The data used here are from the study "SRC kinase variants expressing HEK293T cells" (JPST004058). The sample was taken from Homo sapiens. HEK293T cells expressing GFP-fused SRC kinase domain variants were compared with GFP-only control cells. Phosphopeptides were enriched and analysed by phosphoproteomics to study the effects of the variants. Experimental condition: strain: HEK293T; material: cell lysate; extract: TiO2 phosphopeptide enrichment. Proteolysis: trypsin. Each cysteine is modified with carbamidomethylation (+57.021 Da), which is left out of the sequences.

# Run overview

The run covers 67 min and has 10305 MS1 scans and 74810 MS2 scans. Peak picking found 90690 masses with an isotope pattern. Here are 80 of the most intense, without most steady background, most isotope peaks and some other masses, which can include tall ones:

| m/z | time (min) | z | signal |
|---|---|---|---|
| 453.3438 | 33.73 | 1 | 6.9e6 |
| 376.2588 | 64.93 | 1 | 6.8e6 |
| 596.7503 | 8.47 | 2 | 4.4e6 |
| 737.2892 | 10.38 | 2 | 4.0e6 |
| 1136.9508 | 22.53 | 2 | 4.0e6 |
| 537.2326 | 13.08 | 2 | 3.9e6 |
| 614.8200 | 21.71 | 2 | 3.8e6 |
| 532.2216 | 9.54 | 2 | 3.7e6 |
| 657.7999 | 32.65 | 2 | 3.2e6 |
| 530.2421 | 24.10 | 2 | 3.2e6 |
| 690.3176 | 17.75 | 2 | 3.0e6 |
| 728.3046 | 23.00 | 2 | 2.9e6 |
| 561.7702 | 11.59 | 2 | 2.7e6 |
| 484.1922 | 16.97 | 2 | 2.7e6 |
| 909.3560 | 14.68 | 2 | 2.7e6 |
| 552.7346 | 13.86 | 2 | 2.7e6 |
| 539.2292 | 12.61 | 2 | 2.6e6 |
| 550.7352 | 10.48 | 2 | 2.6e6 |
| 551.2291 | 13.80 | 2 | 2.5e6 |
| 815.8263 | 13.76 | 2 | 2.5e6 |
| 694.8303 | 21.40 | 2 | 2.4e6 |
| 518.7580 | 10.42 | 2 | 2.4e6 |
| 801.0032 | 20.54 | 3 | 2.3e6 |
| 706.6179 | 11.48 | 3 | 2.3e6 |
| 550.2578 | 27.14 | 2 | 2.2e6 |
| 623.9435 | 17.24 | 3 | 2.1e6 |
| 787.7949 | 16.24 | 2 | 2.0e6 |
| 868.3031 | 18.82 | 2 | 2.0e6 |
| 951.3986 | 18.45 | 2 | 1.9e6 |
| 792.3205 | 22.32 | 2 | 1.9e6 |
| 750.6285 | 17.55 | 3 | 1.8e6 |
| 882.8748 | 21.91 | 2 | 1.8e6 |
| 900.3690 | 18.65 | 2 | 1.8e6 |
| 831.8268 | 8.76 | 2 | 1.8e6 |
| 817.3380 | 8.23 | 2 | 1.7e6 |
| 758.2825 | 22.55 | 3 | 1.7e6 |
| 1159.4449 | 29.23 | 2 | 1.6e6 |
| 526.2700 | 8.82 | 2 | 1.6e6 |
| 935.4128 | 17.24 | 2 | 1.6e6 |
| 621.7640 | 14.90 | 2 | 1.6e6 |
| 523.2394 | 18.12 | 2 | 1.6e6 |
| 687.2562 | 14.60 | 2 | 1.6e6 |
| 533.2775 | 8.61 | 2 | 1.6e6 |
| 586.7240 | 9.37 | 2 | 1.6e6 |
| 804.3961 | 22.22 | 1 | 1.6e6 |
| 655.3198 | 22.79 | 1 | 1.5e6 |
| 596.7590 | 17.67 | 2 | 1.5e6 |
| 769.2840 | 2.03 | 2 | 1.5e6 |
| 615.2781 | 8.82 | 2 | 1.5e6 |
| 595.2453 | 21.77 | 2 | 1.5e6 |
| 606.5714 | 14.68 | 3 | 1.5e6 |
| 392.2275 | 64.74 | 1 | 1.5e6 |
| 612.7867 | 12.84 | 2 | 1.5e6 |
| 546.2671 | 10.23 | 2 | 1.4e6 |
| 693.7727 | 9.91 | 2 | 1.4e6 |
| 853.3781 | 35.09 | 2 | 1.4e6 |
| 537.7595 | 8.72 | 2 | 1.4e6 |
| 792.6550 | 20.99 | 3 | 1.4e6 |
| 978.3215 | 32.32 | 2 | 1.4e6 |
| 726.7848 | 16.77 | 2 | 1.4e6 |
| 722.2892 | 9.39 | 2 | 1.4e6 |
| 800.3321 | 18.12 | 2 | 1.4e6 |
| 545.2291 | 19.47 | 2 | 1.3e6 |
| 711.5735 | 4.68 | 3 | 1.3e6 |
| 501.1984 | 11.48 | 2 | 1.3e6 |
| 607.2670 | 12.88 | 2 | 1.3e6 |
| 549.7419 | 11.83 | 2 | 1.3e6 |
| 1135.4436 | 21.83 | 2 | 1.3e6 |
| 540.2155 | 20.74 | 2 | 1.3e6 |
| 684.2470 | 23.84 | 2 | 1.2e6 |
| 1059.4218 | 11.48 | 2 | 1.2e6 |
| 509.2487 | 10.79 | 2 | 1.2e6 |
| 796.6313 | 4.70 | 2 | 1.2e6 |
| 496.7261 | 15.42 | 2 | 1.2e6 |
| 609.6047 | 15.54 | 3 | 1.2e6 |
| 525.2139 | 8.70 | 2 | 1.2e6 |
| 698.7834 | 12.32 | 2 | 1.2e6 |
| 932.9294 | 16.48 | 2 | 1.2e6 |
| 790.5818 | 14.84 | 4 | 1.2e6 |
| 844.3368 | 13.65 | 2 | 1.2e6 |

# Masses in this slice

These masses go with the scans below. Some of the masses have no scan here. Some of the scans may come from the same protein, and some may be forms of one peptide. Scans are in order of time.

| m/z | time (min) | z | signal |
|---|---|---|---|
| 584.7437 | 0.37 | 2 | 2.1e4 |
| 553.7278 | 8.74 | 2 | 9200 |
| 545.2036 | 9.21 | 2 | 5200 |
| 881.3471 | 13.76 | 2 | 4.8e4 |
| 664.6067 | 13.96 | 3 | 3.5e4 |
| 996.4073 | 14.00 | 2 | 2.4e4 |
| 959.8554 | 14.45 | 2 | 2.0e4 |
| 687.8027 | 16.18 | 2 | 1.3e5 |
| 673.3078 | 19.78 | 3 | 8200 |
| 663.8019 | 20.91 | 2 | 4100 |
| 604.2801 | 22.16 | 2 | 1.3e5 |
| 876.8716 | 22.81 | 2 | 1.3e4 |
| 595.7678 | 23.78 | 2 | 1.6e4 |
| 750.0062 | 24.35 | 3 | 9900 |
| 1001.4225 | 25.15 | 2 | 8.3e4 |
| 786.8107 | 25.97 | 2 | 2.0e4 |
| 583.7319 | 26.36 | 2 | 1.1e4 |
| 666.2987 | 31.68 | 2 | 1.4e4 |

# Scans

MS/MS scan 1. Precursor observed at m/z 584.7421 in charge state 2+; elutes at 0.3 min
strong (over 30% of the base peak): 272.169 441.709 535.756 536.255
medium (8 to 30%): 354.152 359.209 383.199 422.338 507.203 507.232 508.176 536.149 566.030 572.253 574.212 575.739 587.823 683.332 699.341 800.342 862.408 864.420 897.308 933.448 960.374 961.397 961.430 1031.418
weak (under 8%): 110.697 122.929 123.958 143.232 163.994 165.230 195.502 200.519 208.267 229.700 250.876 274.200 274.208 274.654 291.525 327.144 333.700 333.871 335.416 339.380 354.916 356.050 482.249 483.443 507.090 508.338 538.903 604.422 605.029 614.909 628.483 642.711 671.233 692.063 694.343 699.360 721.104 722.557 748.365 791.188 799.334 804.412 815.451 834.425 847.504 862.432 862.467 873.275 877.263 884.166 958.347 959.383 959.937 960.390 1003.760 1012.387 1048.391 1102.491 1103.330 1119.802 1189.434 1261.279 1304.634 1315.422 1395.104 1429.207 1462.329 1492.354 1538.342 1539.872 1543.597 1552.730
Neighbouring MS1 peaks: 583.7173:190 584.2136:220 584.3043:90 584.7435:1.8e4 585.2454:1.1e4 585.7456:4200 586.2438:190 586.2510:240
Matched peaks: 272.169 y2, 960.390 y7, 1031.418 y8, 897.308 b7, 699.341 y6-H3PO4, 862.408 y7-H3PO4, 933.448 y8-H3PO4, 507.203 y8-H2O++, 354.152 b3-H2O, 482.249 b4-H2O, 799.334 b7-H3PO4, 535.756 p-H3PO4++, 575.739 p-H2O++, 536.255 p-H3PO4++ isotope
Candidate peptides: {"HAYKDDS[Phospho]PR": 0.85, "none of these": 0.15}
Source protein: A-kinase anchor protein 17A (AKAP17A, Q02040)

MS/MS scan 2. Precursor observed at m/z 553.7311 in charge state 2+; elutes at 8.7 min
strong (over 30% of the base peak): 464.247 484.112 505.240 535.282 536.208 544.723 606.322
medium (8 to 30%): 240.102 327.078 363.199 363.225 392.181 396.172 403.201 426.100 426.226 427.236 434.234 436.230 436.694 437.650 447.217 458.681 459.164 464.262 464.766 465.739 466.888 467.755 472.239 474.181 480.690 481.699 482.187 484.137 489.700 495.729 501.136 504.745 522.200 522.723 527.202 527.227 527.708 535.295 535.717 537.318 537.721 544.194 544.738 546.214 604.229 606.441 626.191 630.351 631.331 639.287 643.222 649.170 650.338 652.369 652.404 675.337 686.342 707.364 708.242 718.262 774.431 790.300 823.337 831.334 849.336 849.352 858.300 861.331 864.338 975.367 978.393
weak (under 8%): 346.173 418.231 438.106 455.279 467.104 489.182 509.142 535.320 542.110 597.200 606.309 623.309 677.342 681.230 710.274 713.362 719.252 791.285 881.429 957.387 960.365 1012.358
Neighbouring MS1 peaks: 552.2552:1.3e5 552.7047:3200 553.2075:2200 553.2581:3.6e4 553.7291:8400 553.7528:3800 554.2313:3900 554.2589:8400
Matched peaks: 363.199 y3, 464.247 y4, 535.282 y5, 606.322 y6, 849.352 y7, 978.393 y8, 489.700 y8++, 501.136 b3, 346.173 y3-NH3, 447.217 y4-NH3, 831.334 y7-H2O, 480.690 y8-H2O++, 240.102 b2-H2O, 484.112 b3-NH3, 626.191 b5-NH3, 504.745 p-H3PO4++, 544.723 p-H2O++
Candidate peptides: {"QEY[Phospho]AATTSR": 0.99}
Source protein: SLAIN motif-containing protein 2 (SLAIN2, Q9P270)

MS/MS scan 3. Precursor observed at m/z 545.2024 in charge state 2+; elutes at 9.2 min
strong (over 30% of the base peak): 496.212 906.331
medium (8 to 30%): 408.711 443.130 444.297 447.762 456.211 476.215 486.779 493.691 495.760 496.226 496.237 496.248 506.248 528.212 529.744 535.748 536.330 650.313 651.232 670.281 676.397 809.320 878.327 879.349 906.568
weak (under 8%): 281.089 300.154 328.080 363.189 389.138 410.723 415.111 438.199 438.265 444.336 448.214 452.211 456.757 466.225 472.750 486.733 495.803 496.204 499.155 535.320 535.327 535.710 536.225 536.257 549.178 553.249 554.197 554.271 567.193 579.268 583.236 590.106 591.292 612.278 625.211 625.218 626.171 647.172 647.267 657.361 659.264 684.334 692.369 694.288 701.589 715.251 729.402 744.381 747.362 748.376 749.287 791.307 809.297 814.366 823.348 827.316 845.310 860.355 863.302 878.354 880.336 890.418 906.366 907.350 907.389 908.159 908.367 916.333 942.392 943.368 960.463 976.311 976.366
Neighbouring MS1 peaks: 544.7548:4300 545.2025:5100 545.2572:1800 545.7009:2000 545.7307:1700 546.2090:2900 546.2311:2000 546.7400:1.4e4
Matched peaks: 363.189 y3, 579.268 y5, 694.288 y6, 809.320 y7, 976.311 y8, 281.089 b2, 626.171 b5, 791.307 y7-H2O, 878.327 y8-H3PO4, 845.310 b8-H3PO4, 496.212 p-H3PO4++
Candidate peptides: {"LS[Phospho]DDDTESK": 0.85, "none of these": 0.15}
Source protein: Myosin-10 (MYH10, P35580)

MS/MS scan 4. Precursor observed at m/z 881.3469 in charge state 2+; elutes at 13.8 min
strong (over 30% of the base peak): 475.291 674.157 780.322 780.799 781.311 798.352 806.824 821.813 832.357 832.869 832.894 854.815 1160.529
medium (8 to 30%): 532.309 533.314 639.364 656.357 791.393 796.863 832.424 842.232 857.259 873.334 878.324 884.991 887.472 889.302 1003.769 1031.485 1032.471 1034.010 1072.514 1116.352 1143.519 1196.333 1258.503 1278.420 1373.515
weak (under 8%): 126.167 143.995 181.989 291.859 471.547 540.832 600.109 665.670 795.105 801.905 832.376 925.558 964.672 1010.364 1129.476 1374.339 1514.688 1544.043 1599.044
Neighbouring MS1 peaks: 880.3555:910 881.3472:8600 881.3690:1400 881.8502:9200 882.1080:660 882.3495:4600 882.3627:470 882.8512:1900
Matched peaks: 475.291 y4, 532.309 y5, 780.799 y14++, 857.259 b8, 832.357 p-H3PO4++
Candidate peptides: {"NSSTDQGS[Phospho]DEEGSLQK": 0.55, "NSST[Phospho]DQGSDEEGSLQK": 0.20, "NS[Phospho]STDQGSDEEGSLQK": 0.05, "NSS[Phospho]TDQGSDEEGSLQK": 0.05}
The site of the modification is ambiguous.
Source protein: General transcription factor 3C polypeptide 1 (GTF3C1, Q12789)

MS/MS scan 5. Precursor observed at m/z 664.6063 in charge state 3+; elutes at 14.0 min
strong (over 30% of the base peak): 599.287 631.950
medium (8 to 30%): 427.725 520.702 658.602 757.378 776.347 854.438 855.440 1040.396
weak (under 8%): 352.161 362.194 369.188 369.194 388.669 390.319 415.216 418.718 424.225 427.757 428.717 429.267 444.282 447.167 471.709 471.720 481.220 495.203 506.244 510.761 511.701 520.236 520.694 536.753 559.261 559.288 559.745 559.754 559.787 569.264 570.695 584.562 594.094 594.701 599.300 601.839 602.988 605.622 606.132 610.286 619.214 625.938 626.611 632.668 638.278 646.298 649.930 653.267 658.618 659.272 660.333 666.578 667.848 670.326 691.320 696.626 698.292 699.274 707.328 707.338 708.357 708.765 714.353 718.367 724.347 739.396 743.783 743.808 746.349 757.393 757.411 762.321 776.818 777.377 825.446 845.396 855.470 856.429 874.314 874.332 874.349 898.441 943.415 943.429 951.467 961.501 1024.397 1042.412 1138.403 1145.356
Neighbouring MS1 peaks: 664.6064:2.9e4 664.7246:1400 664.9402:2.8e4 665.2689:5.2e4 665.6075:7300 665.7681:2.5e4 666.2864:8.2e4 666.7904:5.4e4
Matched peaks: 559.288 y5, 660.333 y6, 757.378 y7, 854.438 y8, 427.725 y8++, 559.745 y10++, 743.783 y14++, 369.188 b3, 506.244 b4, 707.328 b7, 874.314 b8, 418.718 y8-H2O++, 510.761 y10-H3PO4++, 352.161 b3-NH3, 776.347 b8-H3PO4, 388.669 b8-H3PO4++, 1040.396 b10-H3PO4, 520.702 b10-H3PO4++, 708.765 b13-NH3++, 631.950 p-H3PO4+++, 658.602 p-H2O+++, 855.440 y8 isotope
Candidate peptides: {"RPDHSGGS[Phospho]PS[Phospho]PPTSEPAR": 0.85, "RPDHS[Phospho]GGSPS[Phospho]PPTSEPAR": 0.05}
The site of the modification is ambiguous.
Source protein: Smad nuclear-interacting protein 1 (SNIP1, Q8TAD8)

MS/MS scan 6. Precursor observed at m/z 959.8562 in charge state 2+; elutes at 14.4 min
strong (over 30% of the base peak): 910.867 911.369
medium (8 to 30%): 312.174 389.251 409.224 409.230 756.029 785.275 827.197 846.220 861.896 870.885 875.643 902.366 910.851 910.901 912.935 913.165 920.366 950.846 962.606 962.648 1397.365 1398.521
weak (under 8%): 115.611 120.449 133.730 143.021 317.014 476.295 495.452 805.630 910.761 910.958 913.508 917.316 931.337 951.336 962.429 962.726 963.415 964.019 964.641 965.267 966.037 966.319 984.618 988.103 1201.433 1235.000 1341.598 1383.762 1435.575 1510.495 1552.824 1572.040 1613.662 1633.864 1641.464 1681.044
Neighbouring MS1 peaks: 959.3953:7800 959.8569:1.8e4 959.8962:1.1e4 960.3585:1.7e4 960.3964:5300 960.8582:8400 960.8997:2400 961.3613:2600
Matched peaks: 312.174 y2, 409.230 y3, 1435.575 y12, 931.337 y16++, 1397.365 b13, 1510.495 b14, 910.867 p-H3PO4++, 950.846 p-H2O++, 951.336 p-NH3++, 911.369 p-H3PO4++ isotope
Candidate peptides: {"GSS[Phospho]DGRGSDSES[Phospho]DLPHR": 0.15, "GSS[Phospho]DGRGS[Phospho]DSESDLPHR": 0.15, "GSS[Phospho]DGRGSDS[Phospho]ESDLPHR": 0.15, "GS[Phospho]SDGRGSDSES[Phospho]DLPHR": 0.10, "none of these": 0.45}
The site of the modification is ambiguous.
Source protein: LIM and calponin homology domains-containing protein 1 (LIMCH1, Q9UPQ0), if the peptide is right

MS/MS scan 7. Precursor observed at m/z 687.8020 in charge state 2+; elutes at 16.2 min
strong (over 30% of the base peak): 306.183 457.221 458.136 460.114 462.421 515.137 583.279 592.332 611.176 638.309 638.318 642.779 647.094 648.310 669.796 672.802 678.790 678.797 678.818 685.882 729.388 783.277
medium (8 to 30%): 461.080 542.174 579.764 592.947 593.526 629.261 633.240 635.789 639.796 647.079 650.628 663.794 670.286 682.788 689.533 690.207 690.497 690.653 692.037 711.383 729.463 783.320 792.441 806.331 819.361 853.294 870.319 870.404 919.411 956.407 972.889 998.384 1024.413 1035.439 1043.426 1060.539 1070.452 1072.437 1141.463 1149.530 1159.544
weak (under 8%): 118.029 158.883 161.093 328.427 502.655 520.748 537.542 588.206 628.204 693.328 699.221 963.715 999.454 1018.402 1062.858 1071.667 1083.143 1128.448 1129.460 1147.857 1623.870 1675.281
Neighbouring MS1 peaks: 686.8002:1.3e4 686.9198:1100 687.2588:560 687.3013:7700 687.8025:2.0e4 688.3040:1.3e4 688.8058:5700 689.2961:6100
Matched peaks: 592.332 y6, 729.388 y7, 579.764 y10++, 460.114 b3, 783.277 b6, 870.319 b7, 1141.463 b10, 711.383 y7-H2O, 628.204 b5-H2O, 678.797 p-H2O++
Candidate peptides: {"SEY[Phospho]SVHSSLASK": 0.98}
Source protein: Mitotic checkpoint serine/threonine-protein kinase BUB1 (BUB1, O43683)

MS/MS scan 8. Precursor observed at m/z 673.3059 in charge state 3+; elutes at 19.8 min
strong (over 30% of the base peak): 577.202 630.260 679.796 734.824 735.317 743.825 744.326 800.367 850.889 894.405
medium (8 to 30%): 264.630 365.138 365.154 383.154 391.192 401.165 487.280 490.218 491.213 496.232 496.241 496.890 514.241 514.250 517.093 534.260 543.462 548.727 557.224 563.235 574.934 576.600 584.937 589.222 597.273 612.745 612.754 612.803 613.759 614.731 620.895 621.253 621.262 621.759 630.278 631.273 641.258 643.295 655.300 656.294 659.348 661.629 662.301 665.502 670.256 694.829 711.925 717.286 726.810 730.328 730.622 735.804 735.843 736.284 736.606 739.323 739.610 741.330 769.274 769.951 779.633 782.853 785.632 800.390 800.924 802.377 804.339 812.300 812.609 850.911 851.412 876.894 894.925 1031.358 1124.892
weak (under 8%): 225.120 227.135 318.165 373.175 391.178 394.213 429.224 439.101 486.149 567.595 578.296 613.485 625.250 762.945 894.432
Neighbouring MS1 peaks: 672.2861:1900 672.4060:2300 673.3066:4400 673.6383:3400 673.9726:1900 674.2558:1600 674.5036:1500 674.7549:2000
Matched peaks: no ion series assigned
Candidate peptides: none found

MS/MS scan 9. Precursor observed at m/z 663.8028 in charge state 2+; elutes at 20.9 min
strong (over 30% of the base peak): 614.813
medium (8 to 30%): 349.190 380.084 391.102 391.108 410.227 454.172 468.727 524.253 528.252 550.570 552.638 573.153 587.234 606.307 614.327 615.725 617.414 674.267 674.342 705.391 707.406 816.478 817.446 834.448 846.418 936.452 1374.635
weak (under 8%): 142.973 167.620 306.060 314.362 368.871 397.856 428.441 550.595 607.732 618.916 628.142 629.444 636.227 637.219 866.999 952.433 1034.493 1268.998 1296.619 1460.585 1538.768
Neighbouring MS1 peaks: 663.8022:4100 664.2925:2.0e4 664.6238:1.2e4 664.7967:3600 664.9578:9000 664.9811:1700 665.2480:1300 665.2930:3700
Matched peaks: 705.391 y6, 834.448 y7, 380.084 b3, 614.813 p-H3PO4++
Candidate peptides: {"[Gln->pyro-Glu]-QTS[Phospho]IETDRVSK": 0.50, "[Gln->pyro-Glu]-QT[Phospho]SIETDRVSK": 0.35, "none of these": 0.15}
The site of the modification is ambiguous.
Source protein: Rab5 GDP/GTP exchange factor (RABGEF1, Q9UJ41)

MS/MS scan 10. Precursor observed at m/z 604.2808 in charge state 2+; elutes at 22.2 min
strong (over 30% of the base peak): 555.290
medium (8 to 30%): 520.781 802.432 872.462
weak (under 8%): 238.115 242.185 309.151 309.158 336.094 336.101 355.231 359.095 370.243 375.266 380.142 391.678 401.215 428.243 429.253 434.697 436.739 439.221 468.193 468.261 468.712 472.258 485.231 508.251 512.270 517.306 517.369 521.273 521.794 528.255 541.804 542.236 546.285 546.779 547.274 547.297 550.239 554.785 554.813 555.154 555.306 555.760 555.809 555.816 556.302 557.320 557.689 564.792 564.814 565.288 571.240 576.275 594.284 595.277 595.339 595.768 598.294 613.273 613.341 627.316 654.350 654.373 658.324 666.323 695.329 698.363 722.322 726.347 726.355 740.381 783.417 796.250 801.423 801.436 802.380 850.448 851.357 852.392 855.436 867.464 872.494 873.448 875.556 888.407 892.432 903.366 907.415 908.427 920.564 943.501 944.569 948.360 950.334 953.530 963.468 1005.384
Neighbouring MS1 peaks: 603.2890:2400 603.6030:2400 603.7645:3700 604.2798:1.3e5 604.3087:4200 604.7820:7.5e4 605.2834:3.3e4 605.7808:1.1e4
Matched peaks: 517.306 y4, 654.350 y5, 801.423 y6, 401.215 y6++, 872.462 y7, 436.739 y7++, 943.501 y8, 472.258 y8++, 520.781 y9++, 336.094 b3, 948.360 b8, 242.185 y2-H2O, 370.243 y3-H2O, 783.417 y6-H2O, 855.436 y7-NH3, 512.270 y9-NH3++, 238.115 b3-H3PO4, 309.158 b4-H3PO4, 722.322 b7-H3PO4, 963.468 b9-H3PO4, 555.290 p-H3PO4++, 595.277 p-H2O++, 595.768 p-NH3++, 508.251 int HEQI, 542.236 int FHEQ
Candidate peptides: {"S[Phospho]PAAFHEQIK": 0.99}
Source protein: Myocardin-related transcription factor B (MRTFB, Q9ULH7)

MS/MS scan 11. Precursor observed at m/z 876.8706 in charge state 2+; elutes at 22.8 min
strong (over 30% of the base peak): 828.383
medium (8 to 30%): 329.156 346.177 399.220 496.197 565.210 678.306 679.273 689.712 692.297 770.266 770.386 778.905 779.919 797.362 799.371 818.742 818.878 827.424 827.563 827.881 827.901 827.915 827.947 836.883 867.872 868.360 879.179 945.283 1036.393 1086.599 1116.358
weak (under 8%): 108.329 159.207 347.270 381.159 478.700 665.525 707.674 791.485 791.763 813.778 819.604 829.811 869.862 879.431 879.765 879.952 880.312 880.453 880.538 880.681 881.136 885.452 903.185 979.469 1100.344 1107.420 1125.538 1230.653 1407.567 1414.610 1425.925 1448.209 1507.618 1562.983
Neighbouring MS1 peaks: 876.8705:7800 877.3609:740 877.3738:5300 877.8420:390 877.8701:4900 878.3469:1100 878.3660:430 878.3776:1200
Matched peaks: 346.177 y3, 496.197 b4, 1407.567 b13, 329.156 y3-NH3, 565.210 b5-H3PO4, 678.306 b6-H3PO4, 827.881 p-H3PO4++, 867.872 p-H2O++, 868.360 p-NH3++
Candidate peptides: {"S[Phospho]RTAS[Phospho]LTSAASVDGNR": 0.30, "S[Phospho]RTASLTS[Phospho]AASVDGNR": 0.20, "S[Phospho]RTASLTSAAS[Phospho]VDGNR": 0.20, "none of these": 0.30}
The site of the modification is ambiguous.
Source protein: Protein NDRG2 (NDRG2, Q9UN36), if the peptide is right

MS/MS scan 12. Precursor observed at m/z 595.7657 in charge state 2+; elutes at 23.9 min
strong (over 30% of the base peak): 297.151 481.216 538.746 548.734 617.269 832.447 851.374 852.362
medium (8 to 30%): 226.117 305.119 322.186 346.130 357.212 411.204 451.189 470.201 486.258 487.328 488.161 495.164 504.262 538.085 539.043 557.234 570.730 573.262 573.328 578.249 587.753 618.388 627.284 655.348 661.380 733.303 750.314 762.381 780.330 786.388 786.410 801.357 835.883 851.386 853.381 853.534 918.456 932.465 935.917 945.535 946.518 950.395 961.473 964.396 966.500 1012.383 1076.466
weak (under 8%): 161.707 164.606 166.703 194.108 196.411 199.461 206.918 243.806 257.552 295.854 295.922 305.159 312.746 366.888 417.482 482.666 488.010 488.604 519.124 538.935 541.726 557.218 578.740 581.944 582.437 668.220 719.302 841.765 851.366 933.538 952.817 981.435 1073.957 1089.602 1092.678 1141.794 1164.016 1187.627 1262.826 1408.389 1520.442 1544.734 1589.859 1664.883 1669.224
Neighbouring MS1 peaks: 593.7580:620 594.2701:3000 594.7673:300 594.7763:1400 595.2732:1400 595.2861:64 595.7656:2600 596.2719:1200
Matched peaks: 617.269 y4, 780.330 y5, 851.366 y6, 1076.466 y8, 538.746 y8++, 411.204 b4, 557.234 b5-NH3
Candidate peptides: {"NPQAYLNY[Phospho]K": 0.95}
Source protein: General transcription factor 3C polypeptide 1 (GTF3C1, Q12789)

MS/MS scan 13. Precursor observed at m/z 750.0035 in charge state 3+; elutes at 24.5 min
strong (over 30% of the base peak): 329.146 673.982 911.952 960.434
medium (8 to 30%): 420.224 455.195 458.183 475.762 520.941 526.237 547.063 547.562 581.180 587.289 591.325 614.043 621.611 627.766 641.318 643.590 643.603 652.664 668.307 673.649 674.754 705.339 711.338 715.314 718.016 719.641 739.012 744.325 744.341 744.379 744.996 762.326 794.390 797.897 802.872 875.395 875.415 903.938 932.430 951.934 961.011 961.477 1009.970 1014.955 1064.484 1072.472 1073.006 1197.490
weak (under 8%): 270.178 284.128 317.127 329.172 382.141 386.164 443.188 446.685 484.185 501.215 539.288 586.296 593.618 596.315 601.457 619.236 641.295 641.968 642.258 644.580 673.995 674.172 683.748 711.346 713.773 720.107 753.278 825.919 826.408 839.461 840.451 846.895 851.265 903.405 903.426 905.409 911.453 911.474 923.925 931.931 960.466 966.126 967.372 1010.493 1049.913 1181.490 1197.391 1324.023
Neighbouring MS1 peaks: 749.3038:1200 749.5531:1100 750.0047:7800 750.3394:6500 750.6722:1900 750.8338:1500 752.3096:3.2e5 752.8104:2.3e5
Matched peaks: 586.296 y6, 839.461 y8, 420.224 y8++, 802.872 y14++, 903.405 y17++, 931.931 y18++, 960.434 y19++, 1009.970 y20++, 673.649 y20+++, 329.146 b3, 386.164 b4, 443.188 b5, 1197.391 b12, 825.919 y16-H3PO4++, 911.453 y19-H3PO4++, 951.934 y19-NH3++, 744.325 p-NH3+++
Candidate peptides: {"NDVGGGGSES[Phospho]QELVPRPGGNNK": 0.70, "NDVGGGGS[Phospho]ESQELVPRPGGNNK": 0.20}
The site of the modification is ambiguous.
Source protein: Smad nuclear-interacting protein 1 (SNIP1, Q8TAD8)

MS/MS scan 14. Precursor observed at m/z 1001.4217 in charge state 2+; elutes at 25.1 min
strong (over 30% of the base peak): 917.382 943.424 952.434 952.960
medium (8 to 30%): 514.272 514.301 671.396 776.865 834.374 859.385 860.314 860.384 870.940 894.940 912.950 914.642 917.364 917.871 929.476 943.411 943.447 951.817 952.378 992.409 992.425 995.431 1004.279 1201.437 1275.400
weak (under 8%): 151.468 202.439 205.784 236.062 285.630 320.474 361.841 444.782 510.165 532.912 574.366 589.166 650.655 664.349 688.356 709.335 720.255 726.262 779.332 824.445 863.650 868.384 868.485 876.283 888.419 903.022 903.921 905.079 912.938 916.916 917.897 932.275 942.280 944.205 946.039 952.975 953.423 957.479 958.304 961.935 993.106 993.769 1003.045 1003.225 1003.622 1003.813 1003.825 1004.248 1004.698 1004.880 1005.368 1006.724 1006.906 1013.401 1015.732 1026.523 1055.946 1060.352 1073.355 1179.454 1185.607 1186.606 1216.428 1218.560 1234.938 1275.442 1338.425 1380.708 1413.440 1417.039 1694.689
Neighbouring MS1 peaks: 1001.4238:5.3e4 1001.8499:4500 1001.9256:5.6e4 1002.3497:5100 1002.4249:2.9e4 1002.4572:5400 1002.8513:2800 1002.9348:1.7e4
Matched peaks: 514.301 y4, 929.476 y8, 1026.523 y9, 917.382 y16++, 1073.355 b10, 1275.400 b12, 824.445 y7-H2O, 868.384 y16-H3PO4++, 916.916 y17-H3PO4++, 720.255 b7-H3PO4, 958.304 b9-H2O, 952.434 p-H3PO4++, 992.409 p-H2O++
Candidate peptides: {"APSDS[Phospho]S[Phospho]LGTPSDGRPELR": 0.25, "APS[Phospho]DSSLGT[Phospho]PSDGRPELR": 0.20, "APS[Phospho]DS[Phospho]SLGTPSDGRPELR": 0.20, "APS[Phospho]DSS[Phospho]LGTPSDGRPELR": 0.15, "none of these": 0.20}
The site of the modification is ambiguous.
Source protein: Cdc42-interacting protein 4 (TRIP10, Q15642), if the peptide is right

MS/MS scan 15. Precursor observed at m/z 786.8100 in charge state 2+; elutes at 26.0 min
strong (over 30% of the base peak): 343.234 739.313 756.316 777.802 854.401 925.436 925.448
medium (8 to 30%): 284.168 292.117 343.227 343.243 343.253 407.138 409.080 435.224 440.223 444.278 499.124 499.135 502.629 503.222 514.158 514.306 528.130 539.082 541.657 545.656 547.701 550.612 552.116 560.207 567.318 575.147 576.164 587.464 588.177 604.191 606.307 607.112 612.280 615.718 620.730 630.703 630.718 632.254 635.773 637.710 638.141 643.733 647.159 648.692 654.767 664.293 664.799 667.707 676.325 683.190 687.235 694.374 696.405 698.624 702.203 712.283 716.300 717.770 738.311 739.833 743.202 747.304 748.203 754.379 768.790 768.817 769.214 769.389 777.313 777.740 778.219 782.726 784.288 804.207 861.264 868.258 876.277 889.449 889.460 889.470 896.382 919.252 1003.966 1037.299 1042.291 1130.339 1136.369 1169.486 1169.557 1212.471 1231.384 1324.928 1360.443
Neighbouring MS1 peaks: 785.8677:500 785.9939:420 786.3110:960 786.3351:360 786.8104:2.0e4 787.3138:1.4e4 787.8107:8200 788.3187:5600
Matched peaks: 343.234 y3, 444.278 y4, 694.374 y6, 854.401 y7, 925.448 y8, 654.767 y11-H2O++, 712.283 y12-H2O++, 777.802 p-H2O++
Candidate peptides: {"MDGT[Phospho]YACSYTPVK": 0.80, "MDGTY[Phospho]ACSYTPVK": 0.10}
The site of the modification is ambiguous.
Source protein: Filamin-B (FLNB, O75369)

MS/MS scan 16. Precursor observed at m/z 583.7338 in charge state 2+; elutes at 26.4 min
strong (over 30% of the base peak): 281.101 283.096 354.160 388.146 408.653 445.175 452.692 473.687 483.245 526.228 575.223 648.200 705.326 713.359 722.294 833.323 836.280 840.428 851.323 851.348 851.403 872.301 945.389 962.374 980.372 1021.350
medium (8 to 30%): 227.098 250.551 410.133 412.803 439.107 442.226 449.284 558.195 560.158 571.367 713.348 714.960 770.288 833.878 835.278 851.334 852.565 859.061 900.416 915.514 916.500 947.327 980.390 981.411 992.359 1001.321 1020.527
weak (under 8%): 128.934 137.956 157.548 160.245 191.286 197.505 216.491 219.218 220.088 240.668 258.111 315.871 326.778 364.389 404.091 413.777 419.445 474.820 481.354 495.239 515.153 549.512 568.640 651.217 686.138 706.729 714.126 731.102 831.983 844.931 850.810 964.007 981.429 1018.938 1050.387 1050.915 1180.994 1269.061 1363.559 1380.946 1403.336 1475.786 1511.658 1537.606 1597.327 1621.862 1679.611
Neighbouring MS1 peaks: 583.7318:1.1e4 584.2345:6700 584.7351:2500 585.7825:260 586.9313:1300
Matched peaks: 575.223 y4, 722.294 y5, 851.334 y6, 980.372 y7, 445.175 b3, 835.278 b5, 558.195 y4-NH3, 833.323 y6-H2O, 962.374 y7-H2O
Candidate peptides: {"WEEFY[Phospho]QGK": 0.98}
Source protein: Bromodomain adjacent to zinc finger domain protein 2A (BAZ2A, Q9UIF9)

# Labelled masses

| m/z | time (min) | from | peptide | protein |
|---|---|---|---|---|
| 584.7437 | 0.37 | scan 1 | HAYKDDS[Phospho]PR | AKAP17A |
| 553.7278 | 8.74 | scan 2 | QEY[Phospho]AATTSR | SLAIN2 |
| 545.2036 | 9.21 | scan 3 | LS[Phospho]DDDTESK | MYH10 |
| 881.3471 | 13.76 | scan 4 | NSSTDQGS[Phospho]DEEGSLQK (site uncertain) | GTF3C1 |
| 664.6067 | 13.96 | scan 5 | RPDHSGGS[Phospho]PS[Phospho]PPTSEPAR (site uncertain) | SNIP1 |
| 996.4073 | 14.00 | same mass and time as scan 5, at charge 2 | RPDHSGGS[Phospho]PS[Phospho]PPTSEPAR (site uncertain) | SNIP1 |
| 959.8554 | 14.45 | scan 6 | GSS[Phospho]DGRGSDSES[Phospho]DLPHR (only a guess) | LIMCH1, if the peptide is right |
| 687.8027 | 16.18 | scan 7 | SEY[Phospho]SVHSSLASK | BUB1 |
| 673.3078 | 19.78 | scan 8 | no label | - |
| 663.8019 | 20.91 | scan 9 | [Gln->pyro-Glu]-QTS[Phospho]IETDRVSK (site uncertain) | RABGEF1 |
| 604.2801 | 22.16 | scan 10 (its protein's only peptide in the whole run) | S[Phospho]PAAFHEQIK | MRTFB (rests on one peptide) |
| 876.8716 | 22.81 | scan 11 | S[Phospho]RTAS[Phospho]LTSAASVDGNR (only a guess) | NDRG2, if the peptide is right |
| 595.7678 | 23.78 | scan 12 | NPQAYLNY[Phospho]K | GTF3C1 |
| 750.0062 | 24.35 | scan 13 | NDVGGGGSES[Phospho]QELVPRPGGNNK (site uncertain) | SNIP1 |
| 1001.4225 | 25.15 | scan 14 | APSDS[Phospho]S[Phospho]LGTPSDGRPELR (only a guess) | TRIP10, if the peptide is right |
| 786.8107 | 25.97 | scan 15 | MDGT[Phospho]YACSYTPVK (site uncertain) | FLNB |
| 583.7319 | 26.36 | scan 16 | WEEFY[Phospho]QGK | BAZ2A |
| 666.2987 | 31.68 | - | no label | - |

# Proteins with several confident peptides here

- Scans 4 and 12: 2 peptides of General transcription factor 3C polypeptide 1 (GTF3C1, Q12789). These scans cover residues 1061-1076 and 1326-1334 of its 2109 residues.
- Scans 5 and 13: 2 peptides of Smad nuclear-interacting protein 1 (SNIP1, Q8TAD8). These scans cover residues 45-62 and 193-214 of its 396 residues.